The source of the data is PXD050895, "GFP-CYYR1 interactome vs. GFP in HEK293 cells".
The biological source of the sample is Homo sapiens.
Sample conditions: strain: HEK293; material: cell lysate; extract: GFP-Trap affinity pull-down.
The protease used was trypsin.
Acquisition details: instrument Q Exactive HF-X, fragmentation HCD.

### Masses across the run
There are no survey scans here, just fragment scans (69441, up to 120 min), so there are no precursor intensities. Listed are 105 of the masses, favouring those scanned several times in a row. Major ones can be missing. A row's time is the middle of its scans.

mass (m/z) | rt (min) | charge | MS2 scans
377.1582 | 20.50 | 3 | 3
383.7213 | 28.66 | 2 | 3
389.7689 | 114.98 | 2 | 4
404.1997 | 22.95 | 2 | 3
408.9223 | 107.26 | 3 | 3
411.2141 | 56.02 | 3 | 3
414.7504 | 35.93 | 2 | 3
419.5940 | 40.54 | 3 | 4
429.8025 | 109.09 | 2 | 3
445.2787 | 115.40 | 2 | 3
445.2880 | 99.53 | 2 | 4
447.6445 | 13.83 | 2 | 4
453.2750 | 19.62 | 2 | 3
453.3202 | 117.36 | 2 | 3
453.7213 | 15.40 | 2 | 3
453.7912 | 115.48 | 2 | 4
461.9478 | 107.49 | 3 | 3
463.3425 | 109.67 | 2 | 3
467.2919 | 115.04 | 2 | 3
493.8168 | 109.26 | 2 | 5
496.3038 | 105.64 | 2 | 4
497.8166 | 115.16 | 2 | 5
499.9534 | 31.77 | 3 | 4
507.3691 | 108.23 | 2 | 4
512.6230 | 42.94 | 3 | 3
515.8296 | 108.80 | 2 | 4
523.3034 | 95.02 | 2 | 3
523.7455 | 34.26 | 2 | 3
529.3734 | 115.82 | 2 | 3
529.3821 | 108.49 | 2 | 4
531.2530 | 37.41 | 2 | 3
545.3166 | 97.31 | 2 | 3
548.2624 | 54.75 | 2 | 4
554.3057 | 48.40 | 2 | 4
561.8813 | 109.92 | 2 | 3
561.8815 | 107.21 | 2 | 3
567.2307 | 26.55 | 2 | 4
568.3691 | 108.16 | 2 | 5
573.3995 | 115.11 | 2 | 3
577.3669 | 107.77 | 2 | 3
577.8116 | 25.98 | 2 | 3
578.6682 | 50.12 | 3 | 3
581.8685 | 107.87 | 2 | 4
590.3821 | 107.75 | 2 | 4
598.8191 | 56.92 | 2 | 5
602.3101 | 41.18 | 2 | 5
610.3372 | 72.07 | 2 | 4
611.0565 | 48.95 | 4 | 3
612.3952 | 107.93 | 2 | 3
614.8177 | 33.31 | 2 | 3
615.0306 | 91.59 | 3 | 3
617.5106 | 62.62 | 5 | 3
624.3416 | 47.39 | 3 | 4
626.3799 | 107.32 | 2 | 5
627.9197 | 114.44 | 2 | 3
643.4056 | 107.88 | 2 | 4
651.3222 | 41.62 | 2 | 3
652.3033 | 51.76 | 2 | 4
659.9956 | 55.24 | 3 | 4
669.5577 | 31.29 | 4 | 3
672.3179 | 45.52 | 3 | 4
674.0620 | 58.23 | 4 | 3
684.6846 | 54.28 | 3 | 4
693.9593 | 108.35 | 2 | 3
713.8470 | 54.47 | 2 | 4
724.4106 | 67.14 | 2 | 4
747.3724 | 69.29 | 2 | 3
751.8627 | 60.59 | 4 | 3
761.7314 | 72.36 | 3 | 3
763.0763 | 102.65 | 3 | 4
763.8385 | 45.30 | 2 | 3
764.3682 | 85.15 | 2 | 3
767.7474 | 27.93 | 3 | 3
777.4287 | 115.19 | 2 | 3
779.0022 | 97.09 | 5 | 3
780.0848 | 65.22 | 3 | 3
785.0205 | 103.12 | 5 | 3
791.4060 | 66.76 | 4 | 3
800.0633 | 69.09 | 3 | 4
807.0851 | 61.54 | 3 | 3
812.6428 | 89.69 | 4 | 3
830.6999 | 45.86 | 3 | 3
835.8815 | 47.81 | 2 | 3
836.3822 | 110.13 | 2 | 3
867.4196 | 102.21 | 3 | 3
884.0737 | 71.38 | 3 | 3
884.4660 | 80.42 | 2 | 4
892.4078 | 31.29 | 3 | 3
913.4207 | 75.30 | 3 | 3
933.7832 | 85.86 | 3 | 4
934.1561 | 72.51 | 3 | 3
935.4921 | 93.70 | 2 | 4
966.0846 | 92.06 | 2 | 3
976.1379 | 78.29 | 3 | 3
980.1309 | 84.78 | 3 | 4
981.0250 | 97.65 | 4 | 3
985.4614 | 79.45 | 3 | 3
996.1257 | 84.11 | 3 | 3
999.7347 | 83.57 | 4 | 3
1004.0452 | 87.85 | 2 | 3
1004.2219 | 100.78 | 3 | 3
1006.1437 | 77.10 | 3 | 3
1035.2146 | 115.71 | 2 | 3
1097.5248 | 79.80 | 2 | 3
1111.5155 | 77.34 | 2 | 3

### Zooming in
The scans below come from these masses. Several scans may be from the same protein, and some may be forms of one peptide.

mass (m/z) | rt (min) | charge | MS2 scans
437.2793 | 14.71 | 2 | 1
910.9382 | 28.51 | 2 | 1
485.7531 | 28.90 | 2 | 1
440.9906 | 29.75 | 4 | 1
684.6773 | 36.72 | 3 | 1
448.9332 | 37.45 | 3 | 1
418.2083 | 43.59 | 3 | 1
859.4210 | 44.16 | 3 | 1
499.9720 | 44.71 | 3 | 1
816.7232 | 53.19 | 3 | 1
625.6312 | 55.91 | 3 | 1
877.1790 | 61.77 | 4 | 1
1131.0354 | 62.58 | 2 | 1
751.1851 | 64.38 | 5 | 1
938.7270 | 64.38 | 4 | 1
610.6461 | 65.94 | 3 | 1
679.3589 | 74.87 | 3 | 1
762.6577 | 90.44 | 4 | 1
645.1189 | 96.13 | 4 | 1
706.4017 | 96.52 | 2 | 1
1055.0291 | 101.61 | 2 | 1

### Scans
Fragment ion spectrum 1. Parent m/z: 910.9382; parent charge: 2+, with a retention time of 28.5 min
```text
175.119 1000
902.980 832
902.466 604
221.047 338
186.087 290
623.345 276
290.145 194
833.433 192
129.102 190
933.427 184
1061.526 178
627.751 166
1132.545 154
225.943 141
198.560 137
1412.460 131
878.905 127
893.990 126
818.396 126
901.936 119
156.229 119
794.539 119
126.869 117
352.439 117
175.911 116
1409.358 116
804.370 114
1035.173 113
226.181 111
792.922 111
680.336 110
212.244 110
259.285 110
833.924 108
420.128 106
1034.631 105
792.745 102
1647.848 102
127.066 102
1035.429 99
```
Leading candidate: ANFENLAKEKEQEDR
Posterior probability: 0.99
Also possible: -
Labelled peaks: 175.12: y_1+, 186.09: b_2+, 290.15: y_2+, 933.43: y_7+, 1061.53: y_8+, 1132.55: y_9+, 818.40: y_13++, 901.94: precursor-H2O++, 804.37: y_6+, 680.34: y_11++

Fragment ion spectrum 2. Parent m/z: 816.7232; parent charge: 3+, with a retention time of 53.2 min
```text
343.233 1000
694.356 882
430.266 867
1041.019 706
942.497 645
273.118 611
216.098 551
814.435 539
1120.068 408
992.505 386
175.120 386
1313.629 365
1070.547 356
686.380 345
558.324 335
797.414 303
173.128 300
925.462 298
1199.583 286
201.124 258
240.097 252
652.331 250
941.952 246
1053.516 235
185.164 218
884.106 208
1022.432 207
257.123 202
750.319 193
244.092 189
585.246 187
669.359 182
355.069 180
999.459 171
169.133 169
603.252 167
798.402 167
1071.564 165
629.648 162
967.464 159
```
Leading candidate: TNGMQAFSQGLNEQQQQQSPVK
Posterior probability: 0.99
Also possible: -
Labelled peaks: 343.23: y_3+, 430.27: y_4+, 942.50: y_8+, 273.12: b_3+, 216.10: b_2+, 814.44: y_7+, 1313.63: y_11+, 1070.55: y_9+, 686.38: y_6+, 558.32: y_5+, 797.41: y_7-NH3+, 925.46: y_8-NH3+, 1199.58: y_10+, 1053.52: y_9-NH3+, 1022.43: b_10+, 257.12: QQ internal, 750.32: b_7+, 244.09: NE internal, 585.25: b_6-H2O+, 669.36: y_6-NH3+, 603.25: b_6+

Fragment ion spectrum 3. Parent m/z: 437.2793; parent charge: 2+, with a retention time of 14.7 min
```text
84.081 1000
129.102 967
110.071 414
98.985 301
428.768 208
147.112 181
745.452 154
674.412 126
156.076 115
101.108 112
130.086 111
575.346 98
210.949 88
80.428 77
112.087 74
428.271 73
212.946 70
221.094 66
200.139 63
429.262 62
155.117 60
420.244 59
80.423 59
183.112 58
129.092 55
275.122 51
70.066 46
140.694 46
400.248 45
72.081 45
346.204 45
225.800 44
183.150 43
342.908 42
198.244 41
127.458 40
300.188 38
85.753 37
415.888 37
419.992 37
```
Leading candidate: KAVTKAQK
Posterior probability: 0.99
Also possible: -
Labelled peaks: 84.08: imm K-NH3, 129.10: y_1-H2O+, 428.77: precursor-NH3++, 147.11: y_1+, 745.45: y_7+, 674.41: y_6+, 101.11: a_1+, 130.09: y_1-NH3+, 575.35: y_5+, 428.27: precursor-H2O++, 200.14: b_2+, 183.11: b_2-NH3+, 400.25: b_4+, 72.08: imm V, 346.20: y_3+

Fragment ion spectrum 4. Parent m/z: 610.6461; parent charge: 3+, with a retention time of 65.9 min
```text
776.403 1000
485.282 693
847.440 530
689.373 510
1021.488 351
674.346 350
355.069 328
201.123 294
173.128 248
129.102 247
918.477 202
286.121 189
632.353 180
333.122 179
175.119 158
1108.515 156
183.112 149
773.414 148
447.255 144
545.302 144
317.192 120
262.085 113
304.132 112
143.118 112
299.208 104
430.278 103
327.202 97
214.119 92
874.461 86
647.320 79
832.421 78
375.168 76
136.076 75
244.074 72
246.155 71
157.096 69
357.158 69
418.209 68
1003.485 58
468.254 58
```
Leading candidate: GVGIISEGNETVEDIAAR
Posterior probability: 0.99
Also possible: -
Labelled peaks: 674.35: y_6+, 129.10: a_2+, 175.12: y_1+, 773.41: y_7+, 545.30: y_5+, 317.19: y_3+, 299.21: a_4+, 430.28: y_4+, 327.20: b_4+, 214.12: b_3+, 874.46: y_8+, 246.16: y_2+, 157.10: b_2+

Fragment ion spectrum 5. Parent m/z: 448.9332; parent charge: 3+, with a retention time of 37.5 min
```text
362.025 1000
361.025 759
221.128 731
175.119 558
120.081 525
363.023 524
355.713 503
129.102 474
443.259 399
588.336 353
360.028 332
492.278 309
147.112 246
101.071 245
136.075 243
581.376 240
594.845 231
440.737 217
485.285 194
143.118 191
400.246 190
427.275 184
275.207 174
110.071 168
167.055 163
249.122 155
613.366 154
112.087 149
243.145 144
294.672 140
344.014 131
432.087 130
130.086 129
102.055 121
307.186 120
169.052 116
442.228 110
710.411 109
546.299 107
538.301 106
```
Leading candidate: RLFEGNALLRR
Posterior probability: 0.90
Also possible: -
Labelled peaks: 175.12: y_1+, 120.08: imm F, 443.26: precursor-NH3+++, 594.85: y_10++, 400.25: y_7++, 427.28: y_3-NH3+, 112.09: imm R-NH3, 102.06: imm E, 546.30: b_4+, 538.30: y_9++

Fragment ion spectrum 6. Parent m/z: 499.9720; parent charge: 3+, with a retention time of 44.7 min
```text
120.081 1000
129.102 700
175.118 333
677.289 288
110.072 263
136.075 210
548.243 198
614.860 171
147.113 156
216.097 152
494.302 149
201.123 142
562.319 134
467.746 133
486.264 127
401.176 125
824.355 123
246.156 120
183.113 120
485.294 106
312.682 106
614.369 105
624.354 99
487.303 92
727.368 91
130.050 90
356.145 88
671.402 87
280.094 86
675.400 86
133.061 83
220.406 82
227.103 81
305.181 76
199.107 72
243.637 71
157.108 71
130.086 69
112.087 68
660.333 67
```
Leading candidate: RIPFTLRPQTLR
Posterior probability: 0.90
Also possible: -
Labelled peaks: 120.08: imm F, 175.12: y_1+, 614.86: y_10++, 494.30: precursor-NH3+++, 614.37: y_5+, 671.40: y_11++, 157.11: y_1-H2O+, 112.09: imm R-NH3
Probably co-isolated: RDEFEFLEKASK, 3+, precursor 500.26. Ions: 147.11: y_1+, 305.18: y_3+, 401.18: b_3+, 548.24: b_4+, 562.32: y_5+, 675.40: y_6+, 677.29: b_5+, 824.36: b_6+

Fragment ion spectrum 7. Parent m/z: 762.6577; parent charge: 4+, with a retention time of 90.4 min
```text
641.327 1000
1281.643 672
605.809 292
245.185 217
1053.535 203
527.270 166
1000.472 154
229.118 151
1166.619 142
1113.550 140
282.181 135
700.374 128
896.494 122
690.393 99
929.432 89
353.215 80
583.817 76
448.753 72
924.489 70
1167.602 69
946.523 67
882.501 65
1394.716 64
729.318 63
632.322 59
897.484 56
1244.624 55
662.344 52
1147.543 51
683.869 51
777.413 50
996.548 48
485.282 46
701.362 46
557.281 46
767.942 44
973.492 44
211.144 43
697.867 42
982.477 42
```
Leading candidate: GVGIISEGNETVEDIAARLNIPVSQVNPR
Posterior probability: 0.60
Also possible: other (prob. 0.40)
Labelled peaks: 700.37: y_6+, 896.49: y_8+, 448.75: y_8++, 946.52: y_17++, 485.28: y_4+, 767.94: y_14++

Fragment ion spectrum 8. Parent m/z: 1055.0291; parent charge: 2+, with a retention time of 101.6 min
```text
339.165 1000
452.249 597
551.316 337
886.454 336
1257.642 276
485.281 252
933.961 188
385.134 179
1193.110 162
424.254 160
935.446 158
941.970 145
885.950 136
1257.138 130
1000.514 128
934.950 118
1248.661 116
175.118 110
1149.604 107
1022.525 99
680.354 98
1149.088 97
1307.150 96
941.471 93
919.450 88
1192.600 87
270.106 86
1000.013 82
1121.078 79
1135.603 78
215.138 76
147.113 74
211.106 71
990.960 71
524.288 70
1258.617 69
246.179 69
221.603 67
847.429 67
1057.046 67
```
Leading candidate: LEPGDDFSLIQQEIFMVK
Posterior probability: 0.90
Also possible: -
Labelled peaks: 933.96: y_16++, 1022.53: y_8+, 1135.60: y_9+, 215.14: a_2+, 147.11: y_1+, 524.29: y_4+, 246.18: y_2+

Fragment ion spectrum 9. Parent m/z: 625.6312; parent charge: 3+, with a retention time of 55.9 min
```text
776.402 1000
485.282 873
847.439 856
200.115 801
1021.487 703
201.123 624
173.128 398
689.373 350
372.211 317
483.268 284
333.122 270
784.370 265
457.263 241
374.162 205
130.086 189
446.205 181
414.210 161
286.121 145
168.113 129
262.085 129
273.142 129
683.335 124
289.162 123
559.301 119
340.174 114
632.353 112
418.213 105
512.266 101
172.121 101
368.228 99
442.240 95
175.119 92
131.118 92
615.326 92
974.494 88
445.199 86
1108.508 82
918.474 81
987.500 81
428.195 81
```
Leading candidate: NASTFEDVTQVSSAYQK
Posterior probability: 0.60
Also possible: other (prob. 0.40)
Labelled peaks: 374.16: b_4+, 130.09: y_1-NH3+, 683.34: y_6+

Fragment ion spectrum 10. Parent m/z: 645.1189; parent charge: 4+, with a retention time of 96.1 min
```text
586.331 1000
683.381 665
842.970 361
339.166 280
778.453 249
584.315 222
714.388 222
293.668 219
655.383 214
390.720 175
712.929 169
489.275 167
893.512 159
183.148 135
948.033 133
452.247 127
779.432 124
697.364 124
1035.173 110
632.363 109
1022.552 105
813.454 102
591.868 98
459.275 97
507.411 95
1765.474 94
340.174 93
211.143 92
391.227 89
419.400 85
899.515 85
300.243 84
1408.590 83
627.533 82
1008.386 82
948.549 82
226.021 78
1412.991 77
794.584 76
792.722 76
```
Leading candidate: AVERGAVPLEMLEIALRNLNLQK
Posterior probability: 0.90
Also possible: -
Labelled peaks: 683.38: b_7+, 842.97: y_14++, 778.45: y_13++, 584.32: b_6+, 655.38: a_7+, 390.72: b_8++, 712.93: y_12++, 893.51: b_9+, 948.03: y_16++, 632.36: y_16+++, 1022.55: b_10+, 591.87: y_10++, 899.52: y_15++

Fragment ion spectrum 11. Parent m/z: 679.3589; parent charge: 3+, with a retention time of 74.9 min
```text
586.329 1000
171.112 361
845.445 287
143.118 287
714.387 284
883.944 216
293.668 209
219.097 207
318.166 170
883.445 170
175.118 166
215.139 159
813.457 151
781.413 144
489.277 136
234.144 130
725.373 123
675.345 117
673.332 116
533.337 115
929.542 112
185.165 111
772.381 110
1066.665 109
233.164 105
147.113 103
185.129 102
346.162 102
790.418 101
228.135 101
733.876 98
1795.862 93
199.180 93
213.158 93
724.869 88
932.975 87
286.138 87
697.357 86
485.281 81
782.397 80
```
Leading candidate: VAVGELTDEDVKMITSLSK selected as M+1
Posterior probability: 0.90
Also possible: -
Labelled peaks: 171.11: b_2+, 143.12: a_2+, 883.94: y_16++ 13C, 883.45: y_16++, 781.41: y_14-H2O++, 234.14: y_2+, 725.37: y_13-H2O++ 13C, 147.11: y_1+, 790.42: y_14++, 228.14: AVG internal, 733.88: y_13++, 724.87: y_13-H2O++, 932.98: y_17++, 286.14: VGE internal

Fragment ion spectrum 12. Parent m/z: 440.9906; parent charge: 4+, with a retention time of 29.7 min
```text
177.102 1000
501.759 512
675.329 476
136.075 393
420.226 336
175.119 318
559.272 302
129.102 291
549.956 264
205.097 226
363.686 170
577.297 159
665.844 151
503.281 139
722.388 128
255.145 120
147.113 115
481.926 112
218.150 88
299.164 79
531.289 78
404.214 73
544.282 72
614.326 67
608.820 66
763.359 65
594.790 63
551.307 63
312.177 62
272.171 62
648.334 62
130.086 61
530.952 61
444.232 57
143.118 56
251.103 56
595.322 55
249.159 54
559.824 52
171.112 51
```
Leading candidate: KLYGDVPFIEERHR selected as M+2
Posterior probability: 0.99
Also possible: -
Labelled peaks: 136.08: imm Y, 420.23: y_6++, 175.12: y_1+, 363.69: y_5++, 577.30: b_5+, 299.16: y_4++, 544.28: y_13+++, 312.18: y_2+

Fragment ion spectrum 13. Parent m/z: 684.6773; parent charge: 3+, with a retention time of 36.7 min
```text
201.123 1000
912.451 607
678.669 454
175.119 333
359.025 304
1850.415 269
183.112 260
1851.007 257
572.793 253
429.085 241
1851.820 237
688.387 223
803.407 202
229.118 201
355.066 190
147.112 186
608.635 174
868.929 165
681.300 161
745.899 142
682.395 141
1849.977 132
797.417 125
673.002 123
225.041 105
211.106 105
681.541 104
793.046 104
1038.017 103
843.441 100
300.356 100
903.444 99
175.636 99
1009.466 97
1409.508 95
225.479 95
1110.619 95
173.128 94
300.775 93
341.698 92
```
Leading candidate: EVSMDDHKLSLDELHRK
Posterior probability: 0.99
Also possible: -
Labelled peaks: 201.12: a_2+, 912.45: y_15++, 678.67: precursor-H2O+++, 688.39: y_11++, 803.41: y_13++, 229.12: b_2+, 147.11: y_1+, 608.64: y_15+++, 868.93: y_14++, 745.90: y_12++, 682.40: y_5+, 797.42: y_6+, 211.11: b_2-H2O+, 903.44: y_15-H2O++, 1110.62: y_9+, 341.70: y_5++

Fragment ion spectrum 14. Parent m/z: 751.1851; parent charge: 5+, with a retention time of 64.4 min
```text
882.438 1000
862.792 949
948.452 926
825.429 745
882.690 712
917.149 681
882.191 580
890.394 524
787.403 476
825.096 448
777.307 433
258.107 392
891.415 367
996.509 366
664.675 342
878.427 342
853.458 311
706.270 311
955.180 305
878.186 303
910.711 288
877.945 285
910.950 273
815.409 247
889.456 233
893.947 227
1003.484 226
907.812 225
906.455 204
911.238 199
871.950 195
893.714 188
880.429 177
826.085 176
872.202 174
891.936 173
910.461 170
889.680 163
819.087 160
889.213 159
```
Leading candidate: LLGSDRVVVLESRPTENPTAHSNLYILAGHENSY
Posterior probability: 0.60
Also possible: other (prob. 0.40)
Labelled peaks: 862.79: b_24+++, 825.43: b_23+++ 13C, 917.15: b_25+++, 890.39: y_8+, 825.10: b_23+++, 777.31: y_7+, 706.27: y_6+, 1003.48: y_9+

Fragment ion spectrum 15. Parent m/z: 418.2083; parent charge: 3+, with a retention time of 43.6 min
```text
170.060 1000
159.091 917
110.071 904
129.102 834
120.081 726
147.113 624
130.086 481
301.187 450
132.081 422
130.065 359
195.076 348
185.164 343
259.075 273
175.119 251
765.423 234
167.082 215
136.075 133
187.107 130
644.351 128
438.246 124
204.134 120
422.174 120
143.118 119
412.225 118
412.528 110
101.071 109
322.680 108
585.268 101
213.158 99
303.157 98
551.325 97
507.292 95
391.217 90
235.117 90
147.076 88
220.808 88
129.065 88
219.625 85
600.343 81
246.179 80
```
Leading candidate: WSSTFHNFVK
Posterior probability: 0.90
Also possible: -
Labelled peaks: 159.09: imm W, 110.07: imm H, 129.10: y_1-H2O+, 120.08: imm F, 147.11: y_1+, 130.09: y_1-NH3+, 644.35: y_5+, 422.17: b_7-NH3++, 412.53: precursor-NH3+++, 322.68: y_5++, 507.29: y_4+, 246.18: y_2+

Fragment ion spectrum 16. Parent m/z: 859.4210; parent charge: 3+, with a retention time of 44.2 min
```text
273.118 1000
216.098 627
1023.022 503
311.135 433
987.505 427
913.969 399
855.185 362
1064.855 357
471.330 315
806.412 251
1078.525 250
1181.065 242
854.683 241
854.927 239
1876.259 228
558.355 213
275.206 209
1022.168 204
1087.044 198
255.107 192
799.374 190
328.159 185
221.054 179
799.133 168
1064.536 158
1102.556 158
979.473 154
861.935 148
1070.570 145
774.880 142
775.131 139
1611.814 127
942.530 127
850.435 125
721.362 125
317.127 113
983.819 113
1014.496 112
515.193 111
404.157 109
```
Against scan 2, the neutral mass is about 128.09 Da heavier. Shared peaks include scan 2's b_2+ and b_3+. Shifted by that mass: that scan's y_3+ to 471.33 (y_4+ here), y_4+ to 558.36 (y_5+ here), y_7+ to 942.53 (y_8+ here), y_8+ to 1070.57 (y_9+ here).
Leading candidate: TNGMQAFSQGLNEQQQQQSPVKK
Posterior probability: 0.99
Also possible: -
Labelled peaks: 273.12: b_3+, 216.10: b_2+, 1023.02: y_18++, 987.51: y_17++, 913.97: y_16++, 471.33: y_4+, 806.41: y_14++, 1078.53: y_19-NH3++, 1181.07: y_21++, 558.36: y_5+, 275.21: y_2+, 1087.04: y_19++, 255.11: b_3-H2O+, 861.94: y_15-NH3++, 1070.57: y_9+, 1611.81: y_14+, 942.53: y_8+, 721.36: y_12++, 317.13: GMQ internal, 1014.50: y_18-NH3++, 515.19: b_5-NH3+, 404.16: b_4+

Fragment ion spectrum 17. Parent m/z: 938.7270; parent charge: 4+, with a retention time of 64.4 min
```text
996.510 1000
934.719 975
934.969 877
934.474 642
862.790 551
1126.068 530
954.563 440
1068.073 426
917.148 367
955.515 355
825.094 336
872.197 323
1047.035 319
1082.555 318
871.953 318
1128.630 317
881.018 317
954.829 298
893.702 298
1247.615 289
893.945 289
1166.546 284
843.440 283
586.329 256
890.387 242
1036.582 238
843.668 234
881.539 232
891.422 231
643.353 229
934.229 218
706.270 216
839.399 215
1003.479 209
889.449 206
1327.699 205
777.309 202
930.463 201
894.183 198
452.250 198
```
Leading candidate: LLGSDRVVVLESRPTENPTAHSNLYILAGHENSY
Posterior probability: 0.60
Also possible: other (prob. 0.40)
Labelled peaks: 934.72: precursor-NH3++++ 13C, 934.97: precursor-NH3++++ 13C2, 934.47: precursor-NH3++++, 862.79: b_24+++, 1068.07: b_20++, 917.15: b_25+++, 825.09: b_23+++, 954.83: b_26+++, 1166.55: y_10+, 890.39: y_8+, 934.23: precursor-H2O++++, 706.27: y_6+, 1003.48: y_9+, 777.31: y_7+

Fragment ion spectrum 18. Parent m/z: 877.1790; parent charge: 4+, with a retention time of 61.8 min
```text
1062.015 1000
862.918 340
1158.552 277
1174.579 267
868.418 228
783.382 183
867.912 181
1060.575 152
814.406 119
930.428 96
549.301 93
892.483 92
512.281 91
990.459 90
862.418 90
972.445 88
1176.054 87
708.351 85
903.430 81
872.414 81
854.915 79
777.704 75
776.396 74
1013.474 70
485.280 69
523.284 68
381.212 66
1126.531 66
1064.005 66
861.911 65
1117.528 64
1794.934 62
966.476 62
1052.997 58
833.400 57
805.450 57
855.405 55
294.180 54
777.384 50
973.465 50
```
Leading candidate: AKTQT[Phospho]PPVSPAPQPTEERLPSSPVYEDAASFK
Posterior probability: 0.70
Also possible: AKT[Phospho]QTPPVSPAPQPTEERLPSSPVYEDAASFK (prob. 0.15); other (prob. 0.15)
Labelled peaks, assuming the first: 1062.02: y_19++, 1158.55: b_11+, 1174.58: y_21++, 868.42: y_24+++, 783.38: y_21+++, 1060.58: b_11-H3PO4+, 930.43: y_8+, 549.30: PPVSPA internal, 892.48: b_9-H3PO4+, 512.28: b_5-H3PO4+, 990.46: b_9+, 972.45: b_9-H2O+, 708.35: y_19+++, 903.43: b_8+, 1013.47: y_18++, 523.28: y_5+, 381.21: y_3+, 1126.53: y_10+, 1117.53: y_20-NH3++, 1053.00: y_19-H2O++, 805.45: b_8-H3PO4+, 294.18: y_2+

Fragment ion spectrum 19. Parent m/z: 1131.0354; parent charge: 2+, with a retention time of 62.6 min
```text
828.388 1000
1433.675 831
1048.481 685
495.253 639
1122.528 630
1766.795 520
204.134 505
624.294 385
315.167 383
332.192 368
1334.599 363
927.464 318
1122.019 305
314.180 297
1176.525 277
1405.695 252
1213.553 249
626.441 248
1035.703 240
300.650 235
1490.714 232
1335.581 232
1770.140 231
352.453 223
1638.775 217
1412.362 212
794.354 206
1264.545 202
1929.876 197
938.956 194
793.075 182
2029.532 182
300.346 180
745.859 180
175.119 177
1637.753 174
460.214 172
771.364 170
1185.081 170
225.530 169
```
Leading candidate: FGVQMDRVDQSAVGFEYQGK
Posterior probability: 0.90
Also possible: -
Labelled peaks: 828.39: y_7+, 1433.68: b_13+, 1048.48: b_9+, 495.25: y_4+, 1122.53: precursor-NH3++, 1766.80: b_16+, 204.13: y_2+, 624.29: y_5+, 315.17: y_3-NH3+, 332.19: y_3+, 1334.60: b_12+, 927.46: y_8+, 1122.02: precursor-H2O++, 314.18: y_3-H2O+, 1176.53: b_10+, 1490.71: b_14+, 1929.88: b_17+, 745.86: b_14++, 1637.75: b_15+, 771.36: y_6+

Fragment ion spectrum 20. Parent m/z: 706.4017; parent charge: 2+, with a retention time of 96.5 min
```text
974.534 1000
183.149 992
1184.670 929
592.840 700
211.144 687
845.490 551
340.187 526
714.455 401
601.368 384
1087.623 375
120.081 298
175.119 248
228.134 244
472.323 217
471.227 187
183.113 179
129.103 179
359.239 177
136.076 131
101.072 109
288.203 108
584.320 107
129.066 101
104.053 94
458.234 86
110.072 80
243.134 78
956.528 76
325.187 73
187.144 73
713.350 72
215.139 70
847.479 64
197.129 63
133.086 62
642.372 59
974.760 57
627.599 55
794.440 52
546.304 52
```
Leading candidate: GAVPLEMLEIALR
Posterior probability: 0.99
Also possible: -
Labelled peaks: 974.53: y_8+, 183.15: PL-CO internal, 1184.67: y_10+, 592.84: y_10++, 211.14: PL internal, 845.49: y_7+, 340.19: PLE internal, 714.46: y_6+, 601.37: y_5+, 1087.62: y_9+, 175.12: y_1+, 228.13: b_3+, 472.32: y_4+, 471.23: PLEM internal, 359.24: y_3+, 101.07: a_2+, 288.20: y_2+, 584.32: y_10-NH3++, 129.07: b_2+, 104.05: imm M, 243.13: LE internal, 956.53: y_8-H2O+, 325.19: b_4+, 713.35: PLEMLE internal, 215.14: LE-CO internal, 197.13: VP internal, 642.37: y_11++

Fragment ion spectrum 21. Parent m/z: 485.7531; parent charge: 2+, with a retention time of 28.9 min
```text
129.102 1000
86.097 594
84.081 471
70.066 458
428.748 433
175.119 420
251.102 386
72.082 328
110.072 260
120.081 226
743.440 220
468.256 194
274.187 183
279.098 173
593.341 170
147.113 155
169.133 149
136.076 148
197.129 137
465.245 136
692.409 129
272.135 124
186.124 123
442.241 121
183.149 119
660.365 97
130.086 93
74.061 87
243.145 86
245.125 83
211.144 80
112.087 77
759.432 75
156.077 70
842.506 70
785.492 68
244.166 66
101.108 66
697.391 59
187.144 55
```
Leading candidate: DYVKGFGGK
Posterior probability: 0.99
Also possible: -
Labelled peaks: 129.10: y_1-H2O+, 84.08: imm K-NH3, 251.10: a_2+, 72.08: imm V, 120.08: imm F, 279.10: b_2+, 593.34: y_6+, 147.11: y_1+, 136.08: imm Y, 465.25: y_5+, 692.41: y_7+, 186.12: y_2-H2O+, 130.09: y_1-NH3+, 243.15: y_3-H2O+, 101.11: imm K

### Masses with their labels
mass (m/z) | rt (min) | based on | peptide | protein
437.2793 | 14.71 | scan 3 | KAVTKAQK | H2BC5 (or a close relative)
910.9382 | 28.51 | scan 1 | ANFENLAKEKEQEDR | CTTN
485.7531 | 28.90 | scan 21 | DYVKGFGGK | CTTN
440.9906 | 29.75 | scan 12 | KLYGDVPFIEERHR selected as M+2 | CTPS2
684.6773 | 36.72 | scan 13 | EVSMDDHKLSLDELHRK | ATP1A1
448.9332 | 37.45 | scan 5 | RLFEGNALLRR | RPS9
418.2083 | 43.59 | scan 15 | WSSTFHNFVK | MAP4K5
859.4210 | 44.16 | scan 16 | TNGMQAFSQGLNEQQQQQSPVKK | C8orf88
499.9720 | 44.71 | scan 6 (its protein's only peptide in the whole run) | RIPFTLRPQTLR | GCFC2 (rests on one peptide)
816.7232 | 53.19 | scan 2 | TNGMQAFSQGLNEQQQQQSPVK | C8orf88
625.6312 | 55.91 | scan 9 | NASTFEDVTQVSSAYQK (uncertain) | CTTN, if the peptide is right
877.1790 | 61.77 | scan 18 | AKTQT[Phospho]PPVSPAPQPTEERLPSSPVYEDAASFK (site uncertain) | CTTN
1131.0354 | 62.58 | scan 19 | FGVQMDRVDQSAVGFEYQGK | CTTN
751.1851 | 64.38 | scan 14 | LLGSDRVVVLESRPTENPTAHSNLYILAGHENSY (uncertain) | MAP4K5, if the peptide is right
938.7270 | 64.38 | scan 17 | LLGSDRVVVLESRPTENPTAHSNLYILAGHENSY (uncertain) | MAP4K5, if the peptide is right
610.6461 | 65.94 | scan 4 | GVGIISEGNETVEDIAAR | ATP1A1 (or a close relative)
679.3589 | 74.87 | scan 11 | VAVGELTDEDVKMITSLSK selected as M+1 | MCM2
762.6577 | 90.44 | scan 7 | GVGIISEGNETVEDIAARLNIPVSQVNPR (uncertain) | ATP1A1 (or a close relative), if the peptide is right
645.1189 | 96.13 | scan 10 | AVERGAVPLEMLEIALRNLNLQK | TTK
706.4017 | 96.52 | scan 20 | GAVPLEMLEIALR | TTK
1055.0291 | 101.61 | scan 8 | LEPGDDFSLIQQEIFMVK | MAP4K5

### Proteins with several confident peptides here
- Scans 1, 18, 19 and 21: 4 peptides of Src substrate cortactin (CTTN, Q14247). These scans cover residues 125-144, 227-235, 352-366 and 397-428 of its 550 residues. Scan 9 may belong here too.
- Scans 2 and 16: 2 peptides of Uncharacterized protein C8orf88 (C8orf88, P0DMB2). These scans cover residues 52-74 of its 117 residues.
- Scans 4 and 13: 2 peptides of Sodium/potassium-transporting ATPase subunit alpha-1 (ATP1A1, P05023). These scans cover residues 38-54 and 630-647 of its 1023 residues. 1 of the peptides could also come from a close relative. Scan 7 may belong here too.
- Scans 8 and 15: 2 peptides of Mitogen-activated protein kinase kinase kinase kinase 5 (MAP4K5, Q9Y4K4). These scans cover residues 53-70 and 246-255 of its 846 residues. Scans 14 and 17 may belong here too.
- Scans 10 and 20: 2 peptides of Dual specificity protein kinase TTK (TTK, P33981). These scans cover residues 169-191 of its 857 residues.